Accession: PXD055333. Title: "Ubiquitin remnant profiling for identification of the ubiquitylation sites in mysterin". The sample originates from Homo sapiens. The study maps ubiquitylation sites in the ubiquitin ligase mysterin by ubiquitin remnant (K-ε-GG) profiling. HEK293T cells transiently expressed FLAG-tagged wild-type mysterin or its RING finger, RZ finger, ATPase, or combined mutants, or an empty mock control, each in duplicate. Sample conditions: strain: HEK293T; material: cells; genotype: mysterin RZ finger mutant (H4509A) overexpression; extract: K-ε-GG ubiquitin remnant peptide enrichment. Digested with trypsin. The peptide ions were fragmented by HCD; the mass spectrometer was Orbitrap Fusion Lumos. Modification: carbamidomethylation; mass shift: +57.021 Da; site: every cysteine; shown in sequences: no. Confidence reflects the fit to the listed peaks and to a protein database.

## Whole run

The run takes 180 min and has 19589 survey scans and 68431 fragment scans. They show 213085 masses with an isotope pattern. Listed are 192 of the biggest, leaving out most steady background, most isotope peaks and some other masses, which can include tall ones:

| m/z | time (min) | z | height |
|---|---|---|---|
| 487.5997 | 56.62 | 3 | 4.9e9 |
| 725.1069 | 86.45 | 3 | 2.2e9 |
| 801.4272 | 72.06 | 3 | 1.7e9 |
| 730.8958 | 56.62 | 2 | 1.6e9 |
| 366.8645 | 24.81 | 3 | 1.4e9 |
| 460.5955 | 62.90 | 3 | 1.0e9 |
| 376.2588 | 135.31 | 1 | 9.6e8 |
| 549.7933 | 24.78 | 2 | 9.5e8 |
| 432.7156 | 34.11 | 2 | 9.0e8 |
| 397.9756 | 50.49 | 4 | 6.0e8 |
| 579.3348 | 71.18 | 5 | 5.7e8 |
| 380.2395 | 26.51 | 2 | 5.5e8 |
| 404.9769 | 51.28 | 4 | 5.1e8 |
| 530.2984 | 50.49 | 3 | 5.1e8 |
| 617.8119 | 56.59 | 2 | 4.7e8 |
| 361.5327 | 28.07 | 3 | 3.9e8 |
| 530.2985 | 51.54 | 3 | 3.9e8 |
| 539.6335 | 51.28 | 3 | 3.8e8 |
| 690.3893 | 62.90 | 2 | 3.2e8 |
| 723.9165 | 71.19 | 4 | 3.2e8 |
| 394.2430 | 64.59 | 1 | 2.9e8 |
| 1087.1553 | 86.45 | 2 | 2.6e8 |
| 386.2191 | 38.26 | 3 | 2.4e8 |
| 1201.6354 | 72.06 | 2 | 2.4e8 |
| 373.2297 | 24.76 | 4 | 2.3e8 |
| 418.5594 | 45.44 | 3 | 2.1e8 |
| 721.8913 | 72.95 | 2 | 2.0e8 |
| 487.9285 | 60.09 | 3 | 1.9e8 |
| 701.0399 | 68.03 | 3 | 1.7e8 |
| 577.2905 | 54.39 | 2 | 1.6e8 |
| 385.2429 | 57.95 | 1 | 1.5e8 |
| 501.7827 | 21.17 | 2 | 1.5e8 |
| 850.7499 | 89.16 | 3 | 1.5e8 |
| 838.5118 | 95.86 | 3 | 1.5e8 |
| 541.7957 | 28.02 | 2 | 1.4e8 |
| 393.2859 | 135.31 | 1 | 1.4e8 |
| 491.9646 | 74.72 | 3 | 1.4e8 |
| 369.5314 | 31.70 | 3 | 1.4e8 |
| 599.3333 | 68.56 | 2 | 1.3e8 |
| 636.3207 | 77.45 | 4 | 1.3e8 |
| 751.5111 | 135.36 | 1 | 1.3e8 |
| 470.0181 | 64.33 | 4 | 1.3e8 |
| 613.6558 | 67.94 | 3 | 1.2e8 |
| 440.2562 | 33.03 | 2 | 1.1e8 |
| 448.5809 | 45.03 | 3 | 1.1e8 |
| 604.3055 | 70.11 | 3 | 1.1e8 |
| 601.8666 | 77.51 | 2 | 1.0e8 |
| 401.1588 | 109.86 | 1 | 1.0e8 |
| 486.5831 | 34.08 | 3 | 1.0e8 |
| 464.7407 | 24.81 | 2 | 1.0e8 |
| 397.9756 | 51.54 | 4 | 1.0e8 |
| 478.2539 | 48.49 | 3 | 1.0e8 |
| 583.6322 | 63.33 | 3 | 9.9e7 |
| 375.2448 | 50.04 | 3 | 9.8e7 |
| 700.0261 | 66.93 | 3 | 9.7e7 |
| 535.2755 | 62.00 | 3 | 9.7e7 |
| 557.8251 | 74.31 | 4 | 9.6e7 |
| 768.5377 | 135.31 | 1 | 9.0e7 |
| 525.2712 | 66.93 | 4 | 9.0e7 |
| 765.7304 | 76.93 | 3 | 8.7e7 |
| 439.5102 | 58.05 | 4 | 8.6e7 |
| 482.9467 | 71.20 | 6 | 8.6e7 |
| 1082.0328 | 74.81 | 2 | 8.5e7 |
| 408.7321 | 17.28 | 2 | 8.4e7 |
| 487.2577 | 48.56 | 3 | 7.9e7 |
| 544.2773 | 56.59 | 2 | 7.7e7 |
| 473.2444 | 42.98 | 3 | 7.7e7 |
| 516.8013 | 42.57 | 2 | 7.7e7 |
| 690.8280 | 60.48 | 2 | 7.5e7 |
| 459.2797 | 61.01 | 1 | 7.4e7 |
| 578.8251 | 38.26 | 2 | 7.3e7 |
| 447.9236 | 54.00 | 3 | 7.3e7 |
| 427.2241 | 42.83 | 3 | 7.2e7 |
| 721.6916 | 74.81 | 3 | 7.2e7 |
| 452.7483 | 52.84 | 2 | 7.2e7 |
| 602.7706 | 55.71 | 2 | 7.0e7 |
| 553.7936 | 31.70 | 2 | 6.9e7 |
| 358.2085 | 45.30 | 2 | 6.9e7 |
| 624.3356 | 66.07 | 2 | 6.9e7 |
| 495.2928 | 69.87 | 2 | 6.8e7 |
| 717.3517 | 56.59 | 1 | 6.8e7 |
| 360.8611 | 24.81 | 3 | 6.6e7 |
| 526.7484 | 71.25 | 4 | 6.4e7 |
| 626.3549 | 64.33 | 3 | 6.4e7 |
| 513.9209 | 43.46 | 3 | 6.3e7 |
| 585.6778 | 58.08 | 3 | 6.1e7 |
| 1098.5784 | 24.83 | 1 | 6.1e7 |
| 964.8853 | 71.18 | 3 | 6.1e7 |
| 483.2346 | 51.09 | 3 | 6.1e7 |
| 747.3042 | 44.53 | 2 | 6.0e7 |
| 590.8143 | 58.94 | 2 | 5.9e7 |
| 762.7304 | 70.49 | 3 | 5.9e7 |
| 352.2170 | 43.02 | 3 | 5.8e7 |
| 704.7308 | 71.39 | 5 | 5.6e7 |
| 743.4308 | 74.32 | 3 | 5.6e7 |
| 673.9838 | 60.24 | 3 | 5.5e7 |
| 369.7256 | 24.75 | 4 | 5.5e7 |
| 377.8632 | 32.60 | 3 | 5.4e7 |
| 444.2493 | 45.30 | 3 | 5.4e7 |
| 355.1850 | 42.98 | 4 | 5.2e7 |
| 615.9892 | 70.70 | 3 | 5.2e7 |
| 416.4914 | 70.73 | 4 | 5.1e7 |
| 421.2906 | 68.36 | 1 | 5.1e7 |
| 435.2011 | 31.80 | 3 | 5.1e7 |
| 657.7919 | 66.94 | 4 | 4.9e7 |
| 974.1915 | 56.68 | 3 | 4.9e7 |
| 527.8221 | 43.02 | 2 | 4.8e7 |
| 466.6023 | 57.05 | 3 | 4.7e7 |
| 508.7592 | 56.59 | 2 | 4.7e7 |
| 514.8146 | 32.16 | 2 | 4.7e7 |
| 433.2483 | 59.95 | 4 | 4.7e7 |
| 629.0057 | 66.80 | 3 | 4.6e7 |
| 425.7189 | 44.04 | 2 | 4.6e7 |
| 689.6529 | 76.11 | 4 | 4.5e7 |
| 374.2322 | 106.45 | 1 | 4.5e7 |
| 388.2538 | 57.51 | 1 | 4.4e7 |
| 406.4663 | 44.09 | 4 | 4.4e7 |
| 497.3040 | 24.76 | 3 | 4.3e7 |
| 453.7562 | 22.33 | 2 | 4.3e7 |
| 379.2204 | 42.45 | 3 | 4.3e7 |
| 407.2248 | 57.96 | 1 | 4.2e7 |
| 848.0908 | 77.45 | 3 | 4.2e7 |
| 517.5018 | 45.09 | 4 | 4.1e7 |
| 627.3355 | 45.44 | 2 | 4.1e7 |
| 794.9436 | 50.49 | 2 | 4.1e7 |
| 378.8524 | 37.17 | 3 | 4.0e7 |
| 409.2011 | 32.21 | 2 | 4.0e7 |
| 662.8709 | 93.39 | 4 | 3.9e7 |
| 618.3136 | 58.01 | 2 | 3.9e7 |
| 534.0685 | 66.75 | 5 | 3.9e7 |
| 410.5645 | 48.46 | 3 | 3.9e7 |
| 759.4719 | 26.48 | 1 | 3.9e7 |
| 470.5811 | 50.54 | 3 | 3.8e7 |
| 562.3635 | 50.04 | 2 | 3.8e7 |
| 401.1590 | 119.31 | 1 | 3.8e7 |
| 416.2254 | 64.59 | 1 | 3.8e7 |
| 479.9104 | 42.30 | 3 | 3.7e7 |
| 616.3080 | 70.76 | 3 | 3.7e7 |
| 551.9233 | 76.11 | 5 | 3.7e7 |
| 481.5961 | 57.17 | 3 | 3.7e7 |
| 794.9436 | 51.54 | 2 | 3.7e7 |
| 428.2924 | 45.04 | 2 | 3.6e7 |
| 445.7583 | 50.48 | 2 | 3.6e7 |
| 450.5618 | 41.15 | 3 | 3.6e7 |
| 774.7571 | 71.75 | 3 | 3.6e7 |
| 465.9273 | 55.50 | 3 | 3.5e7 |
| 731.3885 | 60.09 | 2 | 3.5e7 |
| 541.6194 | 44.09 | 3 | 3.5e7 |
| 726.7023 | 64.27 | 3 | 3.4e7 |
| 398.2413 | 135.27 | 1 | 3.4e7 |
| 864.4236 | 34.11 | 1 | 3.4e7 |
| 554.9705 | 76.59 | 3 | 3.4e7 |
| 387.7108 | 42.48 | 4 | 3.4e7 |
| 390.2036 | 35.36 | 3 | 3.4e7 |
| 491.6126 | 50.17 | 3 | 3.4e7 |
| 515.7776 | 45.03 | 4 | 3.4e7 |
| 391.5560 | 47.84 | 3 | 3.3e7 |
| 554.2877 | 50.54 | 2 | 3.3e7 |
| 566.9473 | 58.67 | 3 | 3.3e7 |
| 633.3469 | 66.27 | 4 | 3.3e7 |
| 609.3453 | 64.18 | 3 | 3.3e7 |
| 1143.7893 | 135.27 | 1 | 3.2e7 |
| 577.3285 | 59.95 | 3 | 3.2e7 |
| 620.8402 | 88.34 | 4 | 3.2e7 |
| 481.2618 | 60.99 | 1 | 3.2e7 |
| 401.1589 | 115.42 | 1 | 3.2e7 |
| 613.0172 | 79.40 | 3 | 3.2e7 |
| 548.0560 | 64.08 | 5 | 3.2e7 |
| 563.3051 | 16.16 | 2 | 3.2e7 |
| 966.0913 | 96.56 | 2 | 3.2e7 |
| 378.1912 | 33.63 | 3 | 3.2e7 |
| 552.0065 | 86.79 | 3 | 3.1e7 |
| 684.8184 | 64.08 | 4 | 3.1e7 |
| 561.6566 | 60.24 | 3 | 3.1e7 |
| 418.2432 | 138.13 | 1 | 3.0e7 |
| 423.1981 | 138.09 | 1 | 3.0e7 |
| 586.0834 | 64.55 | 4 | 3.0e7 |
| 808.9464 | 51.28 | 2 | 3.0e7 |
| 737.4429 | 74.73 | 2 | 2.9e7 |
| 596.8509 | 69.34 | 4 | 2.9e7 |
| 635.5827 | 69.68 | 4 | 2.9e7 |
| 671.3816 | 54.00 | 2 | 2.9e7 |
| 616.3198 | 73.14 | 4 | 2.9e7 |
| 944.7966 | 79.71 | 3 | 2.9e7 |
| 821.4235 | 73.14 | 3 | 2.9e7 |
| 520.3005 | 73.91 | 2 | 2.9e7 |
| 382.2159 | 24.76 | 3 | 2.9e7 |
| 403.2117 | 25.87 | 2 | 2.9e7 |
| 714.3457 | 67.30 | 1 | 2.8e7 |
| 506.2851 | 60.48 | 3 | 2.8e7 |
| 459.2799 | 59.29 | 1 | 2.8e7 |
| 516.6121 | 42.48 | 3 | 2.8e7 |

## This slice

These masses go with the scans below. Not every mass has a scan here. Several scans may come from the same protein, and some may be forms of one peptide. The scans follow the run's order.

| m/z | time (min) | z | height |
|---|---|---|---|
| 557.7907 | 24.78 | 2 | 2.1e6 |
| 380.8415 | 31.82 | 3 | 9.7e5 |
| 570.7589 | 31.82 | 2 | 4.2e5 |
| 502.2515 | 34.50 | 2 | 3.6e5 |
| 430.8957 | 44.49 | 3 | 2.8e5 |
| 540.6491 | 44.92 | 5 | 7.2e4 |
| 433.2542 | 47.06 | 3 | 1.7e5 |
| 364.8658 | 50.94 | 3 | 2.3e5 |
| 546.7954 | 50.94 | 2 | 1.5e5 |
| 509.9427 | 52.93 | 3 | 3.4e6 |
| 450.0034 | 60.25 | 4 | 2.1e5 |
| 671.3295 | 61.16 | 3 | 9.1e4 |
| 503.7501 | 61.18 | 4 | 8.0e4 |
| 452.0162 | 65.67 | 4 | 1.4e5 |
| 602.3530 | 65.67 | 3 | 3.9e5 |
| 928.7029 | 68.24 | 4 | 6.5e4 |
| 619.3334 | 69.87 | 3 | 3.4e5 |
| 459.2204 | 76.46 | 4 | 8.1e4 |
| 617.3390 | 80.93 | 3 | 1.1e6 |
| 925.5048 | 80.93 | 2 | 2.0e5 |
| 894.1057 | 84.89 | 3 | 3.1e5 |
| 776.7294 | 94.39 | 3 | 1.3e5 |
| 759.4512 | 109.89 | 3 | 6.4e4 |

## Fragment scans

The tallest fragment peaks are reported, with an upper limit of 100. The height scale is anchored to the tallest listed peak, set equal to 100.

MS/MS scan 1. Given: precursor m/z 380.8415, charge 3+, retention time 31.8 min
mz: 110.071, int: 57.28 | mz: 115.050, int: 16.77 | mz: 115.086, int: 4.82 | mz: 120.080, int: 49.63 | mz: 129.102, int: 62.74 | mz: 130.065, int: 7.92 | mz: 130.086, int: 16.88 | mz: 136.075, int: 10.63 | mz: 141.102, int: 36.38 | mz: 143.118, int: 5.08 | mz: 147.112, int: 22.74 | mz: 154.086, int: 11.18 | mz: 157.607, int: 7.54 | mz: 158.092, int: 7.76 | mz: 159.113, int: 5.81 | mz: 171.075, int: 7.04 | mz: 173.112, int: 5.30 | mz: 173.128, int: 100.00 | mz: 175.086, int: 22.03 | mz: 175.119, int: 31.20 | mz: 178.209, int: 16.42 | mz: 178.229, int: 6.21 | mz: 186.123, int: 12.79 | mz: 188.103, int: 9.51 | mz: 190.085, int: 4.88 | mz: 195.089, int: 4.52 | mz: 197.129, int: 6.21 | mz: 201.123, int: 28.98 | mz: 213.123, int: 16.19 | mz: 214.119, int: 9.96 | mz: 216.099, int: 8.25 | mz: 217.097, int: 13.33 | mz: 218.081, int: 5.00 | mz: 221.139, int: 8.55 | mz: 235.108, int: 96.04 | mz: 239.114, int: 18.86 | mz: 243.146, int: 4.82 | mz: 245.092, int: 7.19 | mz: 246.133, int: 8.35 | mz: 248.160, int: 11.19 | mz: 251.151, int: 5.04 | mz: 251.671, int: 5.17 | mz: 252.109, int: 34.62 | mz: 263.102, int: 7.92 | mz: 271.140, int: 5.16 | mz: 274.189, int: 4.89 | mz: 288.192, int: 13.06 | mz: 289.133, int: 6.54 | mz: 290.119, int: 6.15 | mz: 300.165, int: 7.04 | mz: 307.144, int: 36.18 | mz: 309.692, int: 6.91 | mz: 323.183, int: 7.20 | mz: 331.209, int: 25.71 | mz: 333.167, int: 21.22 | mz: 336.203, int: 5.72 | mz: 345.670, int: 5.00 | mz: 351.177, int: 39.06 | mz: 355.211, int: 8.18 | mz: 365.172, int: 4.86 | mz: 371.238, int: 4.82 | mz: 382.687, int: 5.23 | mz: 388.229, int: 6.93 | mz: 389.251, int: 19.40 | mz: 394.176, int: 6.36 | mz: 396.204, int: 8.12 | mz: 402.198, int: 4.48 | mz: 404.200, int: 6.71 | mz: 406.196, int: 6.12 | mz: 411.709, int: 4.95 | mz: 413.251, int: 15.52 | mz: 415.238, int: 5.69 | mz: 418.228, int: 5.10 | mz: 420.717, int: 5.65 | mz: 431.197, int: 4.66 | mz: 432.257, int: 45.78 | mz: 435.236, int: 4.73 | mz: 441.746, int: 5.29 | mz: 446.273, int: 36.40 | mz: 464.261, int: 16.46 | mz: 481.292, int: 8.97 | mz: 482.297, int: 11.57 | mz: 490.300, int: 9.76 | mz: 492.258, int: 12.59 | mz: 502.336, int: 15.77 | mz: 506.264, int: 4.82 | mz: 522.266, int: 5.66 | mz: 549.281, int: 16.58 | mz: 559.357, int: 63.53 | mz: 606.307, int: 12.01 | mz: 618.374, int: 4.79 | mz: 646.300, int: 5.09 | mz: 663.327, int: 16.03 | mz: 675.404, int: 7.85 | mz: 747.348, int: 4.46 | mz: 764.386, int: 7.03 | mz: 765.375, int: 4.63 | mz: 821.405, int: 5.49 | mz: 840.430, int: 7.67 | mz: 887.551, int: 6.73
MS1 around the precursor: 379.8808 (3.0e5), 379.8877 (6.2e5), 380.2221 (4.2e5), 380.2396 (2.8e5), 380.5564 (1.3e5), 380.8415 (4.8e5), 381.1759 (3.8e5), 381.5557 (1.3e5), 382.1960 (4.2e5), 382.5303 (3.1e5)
Fragment ions: y(1) = 147.112 | y(2) = 307.144 | y(3) = 549.281 | y(4) = 663.327 | y(5)++ = 382.687 | b(2) = 263.102 | y(1)-H2O = 129.102 | y(1)-NH3 = 130.086 | y(2)-H2O = 289.133 | y(2)-NH3 = 290.119 | y(4)-NH3 = 646.300 | y(5)-NH3 = 747.348 | y(6)-NH3++ = 431.197 | b(2)-H2O = 245.092 | a(2) = 235.108 | Imm-F = 120.080
Top candidate: DFNTNK(gg)CK (confidence 0.99)
Protein: ELAV-like protein 1 (ELAVL1, Q15717) (or a close relative)

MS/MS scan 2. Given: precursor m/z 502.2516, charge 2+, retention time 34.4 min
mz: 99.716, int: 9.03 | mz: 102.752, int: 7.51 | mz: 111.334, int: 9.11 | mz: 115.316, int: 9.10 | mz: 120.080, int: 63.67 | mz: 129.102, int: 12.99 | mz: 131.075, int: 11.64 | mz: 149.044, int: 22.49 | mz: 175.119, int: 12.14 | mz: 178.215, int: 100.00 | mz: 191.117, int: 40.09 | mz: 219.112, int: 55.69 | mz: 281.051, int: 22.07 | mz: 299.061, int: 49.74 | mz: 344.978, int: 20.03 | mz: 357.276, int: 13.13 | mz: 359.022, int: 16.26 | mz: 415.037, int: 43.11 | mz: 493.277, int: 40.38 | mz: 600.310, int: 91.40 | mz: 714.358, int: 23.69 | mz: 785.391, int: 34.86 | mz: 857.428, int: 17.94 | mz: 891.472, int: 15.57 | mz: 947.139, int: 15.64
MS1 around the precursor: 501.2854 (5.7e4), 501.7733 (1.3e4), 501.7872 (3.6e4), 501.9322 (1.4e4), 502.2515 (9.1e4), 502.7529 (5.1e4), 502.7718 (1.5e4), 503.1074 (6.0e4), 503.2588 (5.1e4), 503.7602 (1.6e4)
Fragment ions: y(5) = 600.310 | y(6) = 714.358 | y(7) = 785.391 | b(2) = 219.112 | y(1)-H2O = 129.102 | a(2) = 191.117 | Imm-F = 120.080
Top candidate: FAANPNQNK (confidence 0.90)
Protein: ELAV-like protein 1 (ELAVL1, Q15717)

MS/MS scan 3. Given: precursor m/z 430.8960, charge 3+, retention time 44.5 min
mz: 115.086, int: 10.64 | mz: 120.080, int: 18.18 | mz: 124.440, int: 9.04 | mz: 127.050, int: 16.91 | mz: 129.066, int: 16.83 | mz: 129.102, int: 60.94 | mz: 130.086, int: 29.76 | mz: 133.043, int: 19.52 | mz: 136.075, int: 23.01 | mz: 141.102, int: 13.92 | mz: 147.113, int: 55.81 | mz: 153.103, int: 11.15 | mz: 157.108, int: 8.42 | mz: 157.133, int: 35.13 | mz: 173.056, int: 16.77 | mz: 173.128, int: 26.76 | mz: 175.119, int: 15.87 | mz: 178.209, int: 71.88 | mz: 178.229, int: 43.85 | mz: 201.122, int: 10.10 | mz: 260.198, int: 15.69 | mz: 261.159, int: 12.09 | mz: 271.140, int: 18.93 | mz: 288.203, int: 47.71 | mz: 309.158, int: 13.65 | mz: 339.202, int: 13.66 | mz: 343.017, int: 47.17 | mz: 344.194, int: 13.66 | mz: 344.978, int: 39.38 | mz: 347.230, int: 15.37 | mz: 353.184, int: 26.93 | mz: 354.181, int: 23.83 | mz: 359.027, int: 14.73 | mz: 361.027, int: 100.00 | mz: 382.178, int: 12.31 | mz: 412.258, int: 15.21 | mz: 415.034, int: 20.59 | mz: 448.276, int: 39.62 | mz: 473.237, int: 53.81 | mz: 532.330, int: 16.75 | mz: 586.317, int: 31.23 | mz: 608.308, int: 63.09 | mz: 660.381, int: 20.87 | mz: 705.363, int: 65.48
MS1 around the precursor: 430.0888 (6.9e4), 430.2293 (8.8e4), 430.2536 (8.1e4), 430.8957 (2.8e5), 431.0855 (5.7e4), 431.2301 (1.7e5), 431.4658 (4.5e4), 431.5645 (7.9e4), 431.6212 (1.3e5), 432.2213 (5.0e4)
Fragment ions: y(1) = 147.113 | y(2) = 260.198 | y(3) = 347.230 | y(4) = 448.276 | y(5) = 608.308 | y(6) = 705.363 | y(6)++ = 353.184 | b(2) = 344.194 | b(3) = 473.237 | b(4) = 586.317 | y(1)-H2O = 129.102 | y(1)-NH3 = 130.086 | Imm-C(cam) = 133.043
Top candidate: TK(gg)ELPCTSLK (confidence 0.99)
Protein: Transcriptional repressor NF-X1 (NFX1, Q12986)

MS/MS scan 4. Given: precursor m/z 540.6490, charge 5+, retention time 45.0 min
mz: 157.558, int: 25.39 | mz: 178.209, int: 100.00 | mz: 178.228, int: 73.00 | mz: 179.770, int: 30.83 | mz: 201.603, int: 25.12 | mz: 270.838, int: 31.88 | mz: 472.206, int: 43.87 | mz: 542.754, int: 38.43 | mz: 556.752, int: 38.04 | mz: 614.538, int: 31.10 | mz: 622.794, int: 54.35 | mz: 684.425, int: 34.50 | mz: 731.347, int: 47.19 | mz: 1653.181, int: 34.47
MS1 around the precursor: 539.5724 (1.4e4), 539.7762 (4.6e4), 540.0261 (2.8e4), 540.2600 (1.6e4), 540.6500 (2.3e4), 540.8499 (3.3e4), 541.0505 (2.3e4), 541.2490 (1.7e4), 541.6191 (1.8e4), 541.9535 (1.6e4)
Fragment ions: y(6) = 731.347 | y(10)++ = 622.794 | b(8)++ = 556.752
Top candidate: LCHK(gg)GECLVDEPCKQPCTTPR (confidence 0.60)
Protein: Transcriptional repressor NF-X1 (NFX1, Q12986), if the peptide is right

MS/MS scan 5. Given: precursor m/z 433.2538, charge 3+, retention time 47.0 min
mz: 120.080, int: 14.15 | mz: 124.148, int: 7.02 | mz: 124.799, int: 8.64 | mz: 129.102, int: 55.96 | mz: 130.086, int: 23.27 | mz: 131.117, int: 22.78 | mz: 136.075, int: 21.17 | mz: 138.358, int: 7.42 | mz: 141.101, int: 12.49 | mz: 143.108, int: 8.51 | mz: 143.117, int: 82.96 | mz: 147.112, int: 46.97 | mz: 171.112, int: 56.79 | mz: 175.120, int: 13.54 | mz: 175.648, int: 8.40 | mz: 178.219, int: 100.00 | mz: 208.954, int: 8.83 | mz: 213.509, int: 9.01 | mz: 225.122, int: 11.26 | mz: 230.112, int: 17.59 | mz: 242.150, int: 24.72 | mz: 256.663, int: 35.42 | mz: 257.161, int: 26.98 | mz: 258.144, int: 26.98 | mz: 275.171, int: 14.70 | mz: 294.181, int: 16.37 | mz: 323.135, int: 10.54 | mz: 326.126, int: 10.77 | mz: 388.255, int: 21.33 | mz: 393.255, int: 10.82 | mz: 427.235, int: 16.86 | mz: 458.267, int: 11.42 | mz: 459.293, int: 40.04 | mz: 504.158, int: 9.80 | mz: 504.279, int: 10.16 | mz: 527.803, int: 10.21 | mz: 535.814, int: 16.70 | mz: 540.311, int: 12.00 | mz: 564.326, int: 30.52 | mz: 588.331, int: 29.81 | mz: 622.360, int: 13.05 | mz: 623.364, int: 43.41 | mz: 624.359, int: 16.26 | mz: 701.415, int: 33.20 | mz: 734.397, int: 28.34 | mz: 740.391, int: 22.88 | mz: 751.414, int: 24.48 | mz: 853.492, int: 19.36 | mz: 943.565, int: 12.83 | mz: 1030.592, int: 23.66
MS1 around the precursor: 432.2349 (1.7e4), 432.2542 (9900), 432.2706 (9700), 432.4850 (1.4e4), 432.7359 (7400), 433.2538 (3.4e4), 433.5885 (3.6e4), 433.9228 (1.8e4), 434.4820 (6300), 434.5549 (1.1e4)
Fragment ions: y(1) = 147.112 | y(2) = 275.171 | y(3) = 388.255 | y(4) = 459.293 | y(5) = 588.331 | y(6) = 701.415 | y(7) = 943.565 | y(8) = 1030.592 | y(9)++ = 564.326 | b(2) = 171.112 | y(1)-H2O = 129.102 | y(1)-NH3 = 130.086 | y(2)-H2O = 257.161 | y(2)-NH3 = 258.144 | a(2) = 143.117 | int PSK(gg)L = 540.311 | int PSK(gg)LEA = 740.391
Top candidate: VAPSK(gg)LEALQK (confidence 0.99)
Protein: Negative elongation factor B (NELFB, Q8WX92)

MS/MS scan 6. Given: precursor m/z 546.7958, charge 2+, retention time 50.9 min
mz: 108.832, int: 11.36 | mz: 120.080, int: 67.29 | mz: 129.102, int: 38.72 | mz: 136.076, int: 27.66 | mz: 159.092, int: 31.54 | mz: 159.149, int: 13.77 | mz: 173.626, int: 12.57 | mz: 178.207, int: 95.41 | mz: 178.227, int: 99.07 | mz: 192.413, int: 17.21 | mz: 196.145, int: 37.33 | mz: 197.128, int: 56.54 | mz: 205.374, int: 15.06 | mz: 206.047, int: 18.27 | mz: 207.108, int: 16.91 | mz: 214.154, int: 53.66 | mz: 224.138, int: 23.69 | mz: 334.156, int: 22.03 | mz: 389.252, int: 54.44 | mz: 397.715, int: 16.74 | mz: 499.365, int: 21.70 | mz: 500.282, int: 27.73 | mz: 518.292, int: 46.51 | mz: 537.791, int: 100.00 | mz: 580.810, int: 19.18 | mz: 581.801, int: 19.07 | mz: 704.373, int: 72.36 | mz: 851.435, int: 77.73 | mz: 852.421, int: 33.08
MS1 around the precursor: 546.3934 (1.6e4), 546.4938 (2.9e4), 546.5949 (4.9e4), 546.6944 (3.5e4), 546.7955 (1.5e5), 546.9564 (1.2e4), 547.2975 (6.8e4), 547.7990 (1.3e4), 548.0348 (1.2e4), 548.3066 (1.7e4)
Fragment ions: y(2) = 389.252 | y(3) = 518.292 | y(4) = 704.373 | y(5) = 851.435 | y(1)-H2O = 129.102 | y(3)-H2O = 500.282 | b(2)-H2O = 224.138 | a(2) = 214.154 | precursor-H2O++ = 537.791 | int FW = 334.156 | Imm-F = 120.080 | Imm-W = 159.092
Top candidate: QLFWEK(gg)K (confidence 0.90); or QLFWEKK(gg) (confidence 0.05)
The peaks do not settle the modification site.
Protein: Methyl-CpG-binding domain protein 3 (MBD3, O95983)

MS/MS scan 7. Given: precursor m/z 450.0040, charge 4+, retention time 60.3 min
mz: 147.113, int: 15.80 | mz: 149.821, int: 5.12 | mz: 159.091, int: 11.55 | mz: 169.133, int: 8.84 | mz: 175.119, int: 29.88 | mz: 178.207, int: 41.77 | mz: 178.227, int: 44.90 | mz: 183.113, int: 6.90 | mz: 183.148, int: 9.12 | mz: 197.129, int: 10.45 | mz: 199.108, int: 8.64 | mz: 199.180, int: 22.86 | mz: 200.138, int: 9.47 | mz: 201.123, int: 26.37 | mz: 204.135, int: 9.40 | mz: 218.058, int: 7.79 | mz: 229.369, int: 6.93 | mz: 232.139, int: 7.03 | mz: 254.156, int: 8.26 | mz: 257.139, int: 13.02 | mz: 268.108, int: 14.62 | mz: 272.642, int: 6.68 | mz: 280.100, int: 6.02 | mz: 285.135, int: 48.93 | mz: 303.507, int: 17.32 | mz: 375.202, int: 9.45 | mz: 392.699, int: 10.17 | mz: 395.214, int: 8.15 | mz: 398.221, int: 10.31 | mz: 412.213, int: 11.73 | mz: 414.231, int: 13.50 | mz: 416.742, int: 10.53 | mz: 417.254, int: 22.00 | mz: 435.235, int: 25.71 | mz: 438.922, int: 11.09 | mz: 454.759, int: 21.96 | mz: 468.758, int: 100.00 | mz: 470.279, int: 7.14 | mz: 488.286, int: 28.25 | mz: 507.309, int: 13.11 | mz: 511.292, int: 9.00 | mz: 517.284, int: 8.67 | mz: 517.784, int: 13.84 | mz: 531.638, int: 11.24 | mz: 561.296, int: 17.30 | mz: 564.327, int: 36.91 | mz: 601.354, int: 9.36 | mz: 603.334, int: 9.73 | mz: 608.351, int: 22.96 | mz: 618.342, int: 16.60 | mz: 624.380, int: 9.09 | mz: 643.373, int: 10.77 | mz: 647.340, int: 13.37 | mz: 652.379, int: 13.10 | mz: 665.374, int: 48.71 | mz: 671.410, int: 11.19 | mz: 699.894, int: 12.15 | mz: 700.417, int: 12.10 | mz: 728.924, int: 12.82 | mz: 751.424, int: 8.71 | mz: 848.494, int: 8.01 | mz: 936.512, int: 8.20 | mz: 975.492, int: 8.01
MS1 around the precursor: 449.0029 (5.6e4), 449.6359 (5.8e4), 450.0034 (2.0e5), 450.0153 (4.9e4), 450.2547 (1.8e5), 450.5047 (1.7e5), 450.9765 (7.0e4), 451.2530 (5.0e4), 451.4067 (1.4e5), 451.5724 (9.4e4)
Fragment ions: y(1) = 175.119 | y(2) = 417.254 | y(3) = 564.327 | y(4) = 665.374 | b(2) = 285.135 | b(3) = 398.221 | b(7)++ = 412.213 | b(8) = 936.512 | b(8)++ = 468.758 | b(9)++ = 517.284 | a(2) = 257.139
Top candidate: FHLGDRPIPVTFK(gg)R (confidence 0.99)
Protein: TraB domain-containing protein (TRABD, Q9H4I3)

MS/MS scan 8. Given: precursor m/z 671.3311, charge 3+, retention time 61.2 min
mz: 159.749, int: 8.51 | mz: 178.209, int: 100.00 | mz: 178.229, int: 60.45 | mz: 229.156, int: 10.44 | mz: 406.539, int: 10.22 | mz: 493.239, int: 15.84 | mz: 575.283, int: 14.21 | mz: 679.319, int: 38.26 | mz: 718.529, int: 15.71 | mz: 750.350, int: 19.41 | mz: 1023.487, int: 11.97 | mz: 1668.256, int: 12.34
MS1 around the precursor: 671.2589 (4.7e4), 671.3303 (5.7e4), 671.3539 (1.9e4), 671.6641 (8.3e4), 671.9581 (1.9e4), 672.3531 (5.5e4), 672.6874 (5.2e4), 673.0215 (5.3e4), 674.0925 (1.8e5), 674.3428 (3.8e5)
Fragment ions: y(5) = 493.239 | y(6) = 679.319 | y(7) = 750.350 | y(9) = 1023.487 | b(9)++ = 575.283
Top candidate: DGHLNK(gg)PICIAWSSSGR (confidence 0.90)
Protein: Deubiquitinating protein VCPIP1 (VCPIP1, Q96JH7)

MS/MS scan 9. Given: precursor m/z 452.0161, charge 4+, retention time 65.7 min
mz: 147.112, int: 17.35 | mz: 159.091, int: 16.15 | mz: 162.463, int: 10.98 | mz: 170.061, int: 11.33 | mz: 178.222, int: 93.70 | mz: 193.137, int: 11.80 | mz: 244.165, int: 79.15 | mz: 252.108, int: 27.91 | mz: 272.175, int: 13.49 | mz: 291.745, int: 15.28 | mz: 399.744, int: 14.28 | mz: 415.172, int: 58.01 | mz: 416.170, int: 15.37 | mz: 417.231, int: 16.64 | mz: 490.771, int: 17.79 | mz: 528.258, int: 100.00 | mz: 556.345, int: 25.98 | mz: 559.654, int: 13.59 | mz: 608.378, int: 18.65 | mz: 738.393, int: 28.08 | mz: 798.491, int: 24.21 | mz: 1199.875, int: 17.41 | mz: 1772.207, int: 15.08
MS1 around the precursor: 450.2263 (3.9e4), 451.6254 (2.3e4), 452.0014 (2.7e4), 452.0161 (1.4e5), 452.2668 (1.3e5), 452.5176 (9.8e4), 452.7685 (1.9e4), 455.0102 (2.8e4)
Fragment ions: y(1) = 147.112 | y(2) = 244.165 | y(6) = 556.345 | y(7) = 798.491 | y(7)++ = 399.744 | b(2) = 252.108 | b(3) = 415.172 | b(4) = 528.258 | b(6) = 738.393
Top candidate: NHYIPLVGIK(gg)GAALPK (confidence 0.99)
Protein: Deubiquitinating protein VCPIP1 (VCPIP1, Q96JH7)

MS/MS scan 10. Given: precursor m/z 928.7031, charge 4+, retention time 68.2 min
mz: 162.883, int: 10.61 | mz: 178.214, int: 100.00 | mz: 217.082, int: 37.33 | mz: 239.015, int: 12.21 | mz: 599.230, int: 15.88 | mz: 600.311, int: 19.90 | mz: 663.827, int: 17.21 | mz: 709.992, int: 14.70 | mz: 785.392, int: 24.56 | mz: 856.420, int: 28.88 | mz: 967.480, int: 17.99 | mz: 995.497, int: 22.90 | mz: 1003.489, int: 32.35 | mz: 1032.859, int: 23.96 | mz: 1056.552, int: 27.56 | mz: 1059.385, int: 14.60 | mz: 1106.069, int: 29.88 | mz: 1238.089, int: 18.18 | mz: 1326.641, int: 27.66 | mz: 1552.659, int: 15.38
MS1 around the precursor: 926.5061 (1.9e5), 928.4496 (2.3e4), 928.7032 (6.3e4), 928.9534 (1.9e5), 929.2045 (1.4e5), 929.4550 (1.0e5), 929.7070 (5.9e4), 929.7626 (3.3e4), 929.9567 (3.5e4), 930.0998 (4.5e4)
Fragment ions: y(5) = 600.311 | y(7) = 785.392 | y(8) = 856.420 | y(9) = 1003.489 | b(2) = 217.082 | b(6)-H2O = 599.230
Top candidate: SEAEEAITSFN(deam)GHK(gg)PPGSSEPITVKFAANPNQNK (confidence 0.55)
Protein: ELAV-like protein 1 (ELAVL1, Q15717), if the peptide is right

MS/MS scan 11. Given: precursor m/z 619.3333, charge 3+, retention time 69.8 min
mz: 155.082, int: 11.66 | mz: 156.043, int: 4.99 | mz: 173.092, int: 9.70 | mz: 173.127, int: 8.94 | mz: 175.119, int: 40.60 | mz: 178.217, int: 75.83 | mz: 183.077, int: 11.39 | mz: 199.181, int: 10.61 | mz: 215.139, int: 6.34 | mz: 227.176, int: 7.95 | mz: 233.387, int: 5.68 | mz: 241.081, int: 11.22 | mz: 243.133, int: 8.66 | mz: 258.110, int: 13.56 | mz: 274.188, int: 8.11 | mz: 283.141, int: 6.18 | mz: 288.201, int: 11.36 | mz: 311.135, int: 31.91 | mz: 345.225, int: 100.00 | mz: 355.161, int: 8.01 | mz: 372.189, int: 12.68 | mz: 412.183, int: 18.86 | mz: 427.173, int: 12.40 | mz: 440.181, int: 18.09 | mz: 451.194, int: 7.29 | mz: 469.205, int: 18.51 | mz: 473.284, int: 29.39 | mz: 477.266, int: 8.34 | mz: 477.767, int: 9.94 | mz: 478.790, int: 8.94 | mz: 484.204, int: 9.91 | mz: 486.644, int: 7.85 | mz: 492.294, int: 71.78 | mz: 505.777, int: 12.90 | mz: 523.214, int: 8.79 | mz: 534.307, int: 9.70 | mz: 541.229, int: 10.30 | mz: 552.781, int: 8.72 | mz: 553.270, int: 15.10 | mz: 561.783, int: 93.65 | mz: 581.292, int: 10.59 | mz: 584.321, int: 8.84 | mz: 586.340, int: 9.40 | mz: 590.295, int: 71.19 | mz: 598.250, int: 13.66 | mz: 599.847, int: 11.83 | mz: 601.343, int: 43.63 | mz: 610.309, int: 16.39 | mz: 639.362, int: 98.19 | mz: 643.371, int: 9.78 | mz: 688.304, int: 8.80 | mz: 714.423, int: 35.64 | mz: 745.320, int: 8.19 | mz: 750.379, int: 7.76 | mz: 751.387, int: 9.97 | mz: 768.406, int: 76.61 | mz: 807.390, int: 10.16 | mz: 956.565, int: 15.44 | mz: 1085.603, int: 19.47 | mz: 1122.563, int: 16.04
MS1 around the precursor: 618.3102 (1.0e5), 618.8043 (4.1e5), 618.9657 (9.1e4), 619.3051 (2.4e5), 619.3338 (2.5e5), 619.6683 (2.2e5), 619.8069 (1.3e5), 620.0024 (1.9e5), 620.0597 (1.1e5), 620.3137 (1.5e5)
Fragment ions: y(1) = 175.119 | y(2) = 274.188 | y(3) = 345.225 | y(4) = 473.284 | y(5) = 601.343 | y(6) = 714.423 | y(7) = 956.565 | y(7)++ = 478.790 | y(8) = 1085.603 | y(9)++ = 599.847 | y(10)++ = 643.371 | y(5)-NH3 = 584.321 | y(8)-H2O++ = 534.307 | b(2)-H2O = 183.077 | b(3)-H2O = 311.135 | b(4)-H2O = 440.181 | b(5)-H2O = 553.270 | a(2) = 173.092
Top candidate: EAQELSLEK(gg)LQQAVR (confidence 0.99)
Protein: TraB domain-containing protein (TRABD, Q9H4I3)

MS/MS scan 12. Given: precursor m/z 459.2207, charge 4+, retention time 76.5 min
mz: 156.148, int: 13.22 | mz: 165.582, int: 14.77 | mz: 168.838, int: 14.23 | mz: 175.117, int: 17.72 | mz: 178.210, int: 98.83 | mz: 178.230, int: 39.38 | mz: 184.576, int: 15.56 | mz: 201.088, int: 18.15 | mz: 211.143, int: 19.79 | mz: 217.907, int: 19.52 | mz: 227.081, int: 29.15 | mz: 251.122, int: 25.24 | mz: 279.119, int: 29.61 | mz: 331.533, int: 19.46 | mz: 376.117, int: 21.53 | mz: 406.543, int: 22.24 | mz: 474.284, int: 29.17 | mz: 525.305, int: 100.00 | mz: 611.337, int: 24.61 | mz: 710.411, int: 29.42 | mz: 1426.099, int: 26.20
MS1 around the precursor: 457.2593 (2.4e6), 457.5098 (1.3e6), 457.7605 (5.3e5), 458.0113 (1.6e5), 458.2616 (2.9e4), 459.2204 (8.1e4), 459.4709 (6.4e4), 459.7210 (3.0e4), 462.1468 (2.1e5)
Fragment ions: y(1) = 175.117 | y(3) = 474.284 | y(4) = 611.337 | y(5) = 710.411 | y(7)++ = 525.305 | b(2) = 279.119 | a(2) = 251.122 | int MED = 376.117
Top candidate: FMEDMMPK(gg)VHWLR (confidence 0.99)
Protein: Ribulose-phosphate 3-epimerase (RPE, Q96AT9) (or a close relative)

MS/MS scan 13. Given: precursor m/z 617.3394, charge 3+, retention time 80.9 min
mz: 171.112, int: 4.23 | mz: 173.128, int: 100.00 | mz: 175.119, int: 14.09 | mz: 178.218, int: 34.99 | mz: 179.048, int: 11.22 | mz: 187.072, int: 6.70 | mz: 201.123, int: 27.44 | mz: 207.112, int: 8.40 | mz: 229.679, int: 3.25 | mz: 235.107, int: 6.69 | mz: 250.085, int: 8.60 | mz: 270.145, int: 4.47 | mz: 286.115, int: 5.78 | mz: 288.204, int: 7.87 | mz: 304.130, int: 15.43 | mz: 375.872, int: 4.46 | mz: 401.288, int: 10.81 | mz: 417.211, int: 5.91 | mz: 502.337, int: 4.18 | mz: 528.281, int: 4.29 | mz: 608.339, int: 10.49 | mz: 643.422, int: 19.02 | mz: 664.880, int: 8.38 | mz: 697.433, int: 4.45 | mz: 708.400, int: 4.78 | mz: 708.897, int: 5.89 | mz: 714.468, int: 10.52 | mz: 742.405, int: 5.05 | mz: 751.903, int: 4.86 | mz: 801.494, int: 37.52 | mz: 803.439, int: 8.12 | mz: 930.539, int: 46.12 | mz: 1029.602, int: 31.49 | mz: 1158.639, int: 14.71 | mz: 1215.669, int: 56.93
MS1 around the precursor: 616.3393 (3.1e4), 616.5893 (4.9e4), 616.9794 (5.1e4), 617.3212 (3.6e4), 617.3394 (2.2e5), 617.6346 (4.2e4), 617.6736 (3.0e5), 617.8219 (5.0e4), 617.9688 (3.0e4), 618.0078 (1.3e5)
Fragment ions: y(1) = 175.119 | y(2) = 288.204 | y(3) = 401.288 | y(4) = 643.422 | y(5) = 714.468 | y(6) = 801.494 | y(7) = 930.539 | y(8) = 1029.602 | y(9) = 1158.639 | y(10) = 1215.669 | y(10)++ = 608.339 | y(11)++ = 664.880 | y(12)++ = 708.400 | y(13)++ = 751.903 | b(2) = 201.123 | y(5)-NH3 = 697.433 | b(4)-H2O = 417.211 | a(2) = 173.128 | int IG = 171.112 | int GE = 187.072 | int FS-CO = 207.112 | int FS = 235.107 | y(12)++ M+1 = 708.897
Top candidate: SLFSSIGEVESAK(gg)LIR (confidence 0.99)
Protein: ELAV-like protein 1 (ELAVL1, Q15717)

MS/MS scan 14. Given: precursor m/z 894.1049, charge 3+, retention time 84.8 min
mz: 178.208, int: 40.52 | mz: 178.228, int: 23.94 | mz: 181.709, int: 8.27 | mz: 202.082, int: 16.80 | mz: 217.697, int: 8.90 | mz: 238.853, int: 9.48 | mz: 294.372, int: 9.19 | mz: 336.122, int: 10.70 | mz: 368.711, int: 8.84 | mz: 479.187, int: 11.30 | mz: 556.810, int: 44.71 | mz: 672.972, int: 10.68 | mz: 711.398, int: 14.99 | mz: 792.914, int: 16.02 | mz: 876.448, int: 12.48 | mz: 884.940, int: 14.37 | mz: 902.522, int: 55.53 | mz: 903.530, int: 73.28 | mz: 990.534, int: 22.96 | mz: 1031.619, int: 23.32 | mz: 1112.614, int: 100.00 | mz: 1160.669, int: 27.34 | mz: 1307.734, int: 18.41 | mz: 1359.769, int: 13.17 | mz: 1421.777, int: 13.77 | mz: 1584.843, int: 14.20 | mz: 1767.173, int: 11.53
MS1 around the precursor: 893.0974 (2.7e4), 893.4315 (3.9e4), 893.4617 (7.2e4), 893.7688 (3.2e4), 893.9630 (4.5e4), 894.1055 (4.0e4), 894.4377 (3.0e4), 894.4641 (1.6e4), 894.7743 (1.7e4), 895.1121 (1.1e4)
Fragment ions: -
Top candidate: not identified

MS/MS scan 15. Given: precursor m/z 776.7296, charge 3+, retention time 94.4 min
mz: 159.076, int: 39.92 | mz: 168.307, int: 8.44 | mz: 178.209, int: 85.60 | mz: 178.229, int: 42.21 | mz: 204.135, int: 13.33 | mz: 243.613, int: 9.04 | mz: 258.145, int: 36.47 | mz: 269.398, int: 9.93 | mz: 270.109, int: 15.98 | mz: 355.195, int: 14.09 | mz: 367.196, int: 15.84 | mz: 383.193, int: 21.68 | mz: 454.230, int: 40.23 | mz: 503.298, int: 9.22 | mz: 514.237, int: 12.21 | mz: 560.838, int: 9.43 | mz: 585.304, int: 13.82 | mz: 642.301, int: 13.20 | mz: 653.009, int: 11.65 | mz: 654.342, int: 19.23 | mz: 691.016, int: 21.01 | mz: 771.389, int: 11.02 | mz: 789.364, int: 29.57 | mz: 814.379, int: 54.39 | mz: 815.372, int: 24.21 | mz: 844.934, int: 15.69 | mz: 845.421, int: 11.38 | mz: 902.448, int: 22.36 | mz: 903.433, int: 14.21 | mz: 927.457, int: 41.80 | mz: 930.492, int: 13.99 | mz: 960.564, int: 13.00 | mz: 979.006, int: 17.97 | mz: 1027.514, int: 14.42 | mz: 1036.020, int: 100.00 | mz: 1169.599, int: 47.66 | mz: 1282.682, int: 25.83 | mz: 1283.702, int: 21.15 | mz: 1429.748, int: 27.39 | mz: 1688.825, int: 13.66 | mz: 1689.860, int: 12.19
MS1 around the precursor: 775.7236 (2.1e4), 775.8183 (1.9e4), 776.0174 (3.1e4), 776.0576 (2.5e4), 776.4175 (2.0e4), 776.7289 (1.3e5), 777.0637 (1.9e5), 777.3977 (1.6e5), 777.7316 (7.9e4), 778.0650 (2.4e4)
Fragment ions: y(2) = 204.135 | y(3) = 367.196 | y(4) = 454.230 | y(6) = 654.342 | y(7) = 814.379 | y(8) = 927.457 | y(9) = 1169.599 | y(9)++ = 585.304 | y(10) = 1282.682 | y(11) = 1429.748 | y(13) = 1688.825 | y(13)++ = 844.934 | y(17)++ = 1036.020 | y(17)+++ = 691.016 | b(2) = 159.076 | b(3) = 258.145 | b(4) = 355.195 | y(17)-NH3++ = 1027.514 | int PDG = 270.109 | int PDGI = 383.193 | int FIK(gg) = 503.298
Top candidate: TGVPDGIMQFIK(gg)LCTVSYGK (confidence 0.99)
Protein: General transcription and DNA repair factor IIH helicase/translocase subunit XPB (ERCC3, P19447)

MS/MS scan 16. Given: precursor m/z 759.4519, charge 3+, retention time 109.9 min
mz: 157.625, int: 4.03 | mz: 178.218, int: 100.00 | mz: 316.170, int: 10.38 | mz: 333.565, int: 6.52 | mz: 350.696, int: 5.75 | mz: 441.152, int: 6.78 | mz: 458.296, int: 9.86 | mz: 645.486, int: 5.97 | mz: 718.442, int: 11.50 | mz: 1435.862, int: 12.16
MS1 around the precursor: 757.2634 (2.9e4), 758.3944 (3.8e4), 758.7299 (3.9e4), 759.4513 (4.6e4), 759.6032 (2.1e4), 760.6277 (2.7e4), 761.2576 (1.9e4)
Fragment ions: y(4) = 458.296 | y(13) = 1435.862 | y(13)++ = 718.442 | b(3) = 316.170
Top candidate: MALVLEALPQIAAK(gg)IAAPLTK (confidence 0.60)
Protein: Flotillin-2 (FLOT2, Q14254), if the peptide is right

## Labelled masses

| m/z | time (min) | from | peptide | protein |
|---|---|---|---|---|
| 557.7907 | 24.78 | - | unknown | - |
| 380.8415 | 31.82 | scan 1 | DFNTNK(gg)CK | ELAVL1 (or a close relative) |
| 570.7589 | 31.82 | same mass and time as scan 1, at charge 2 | DFNTNK(gg)CK | ELAVL1 (or a close relative) |
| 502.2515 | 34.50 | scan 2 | FAANPNQNK | ELAVL1 |
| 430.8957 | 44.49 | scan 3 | TK(gg)ELPCTSLK | NFX1 |
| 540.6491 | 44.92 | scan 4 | LCHK(gg)GECLVDEPCKQPCTTPR (uncertain) | NFX1, if the peptide is right |
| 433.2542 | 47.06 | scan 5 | VAPSK(gg)LEALQK | NELFB |
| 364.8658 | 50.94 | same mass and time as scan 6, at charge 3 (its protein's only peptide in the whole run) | QLFWEK(gg)K (site uncertain) | MBD3 (rests on one peptide) |
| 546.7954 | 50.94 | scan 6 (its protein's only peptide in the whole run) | QLFWEK(gg)K (site uncertain) | MBD3 (rests on one peptide) |
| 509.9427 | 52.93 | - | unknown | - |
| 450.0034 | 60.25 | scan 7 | FHLGDRPIPVTFK(gg)R | TRABD |
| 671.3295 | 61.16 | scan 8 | DGHLNK(gg)PICIAWSSSGR | VCPIP1 |
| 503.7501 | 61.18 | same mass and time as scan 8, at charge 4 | DGHLNK(gg)PICIAWSSSGR | VCPIP1 |
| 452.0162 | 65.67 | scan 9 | NHYIPLVGIK(gg)GAALPK | VCPIP1 |
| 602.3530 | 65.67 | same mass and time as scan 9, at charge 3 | NHYIPLVGIK(gg)GAALPK | VCPIP1 |
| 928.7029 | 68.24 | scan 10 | SEAEEAITSFN(deam)GHK(gg)PPGSSEPITVKFAANPNQNK (uncertain) | ELAVL1, if the peptide is right |
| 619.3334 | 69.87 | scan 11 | EAQELSLEK(gg)LQQAVR | TRABD |
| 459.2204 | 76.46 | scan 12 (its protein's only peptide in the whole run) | FMEDMMPK(gg)VHWLR | RPE (or a close relative) (rests on one peptide) |
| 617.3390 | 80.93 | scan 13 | SLFSSIGEVESAK(gg)LIR | ELAVL1 |
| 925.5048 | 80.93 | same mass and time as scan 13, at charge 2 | SLFSSIGEVESAK(gg)LIR | ELAVL1 |
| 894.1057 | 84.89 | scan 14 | unknown | - |
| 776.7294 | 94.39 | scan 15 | TGVPDGIMQFIK(gg)LCTVSYGK | ERCC3 |
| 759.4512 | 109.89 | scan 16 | MALVLEALPQIAAK(gg)IAAPLTK (uncertain) | FLOT2, if the peptide is right |

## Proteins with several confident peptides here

- Scans 1, 2 and 13: 3 peptides of ELAV-like protein 1 (ELAVL1, Q15717). These scans cover residues 38-53, 183-191 and 278-285 of its 326 residues. 1 of the peptides could also come from a close relative. Scan 10 may belong here too.
- Scans 7 and 11: 2 peptides of TraB domain-containing protein (TRABD, Q9H4I3). These scans cover residues 125-139 and 186-199 of its 376 residues.
- Scans 8 and 9: 2 peptides of Deubiquitinating protein VCPIP1 (VCPIP1, Q96JH7). These scans cover residues 336-368 of its 1222 residues.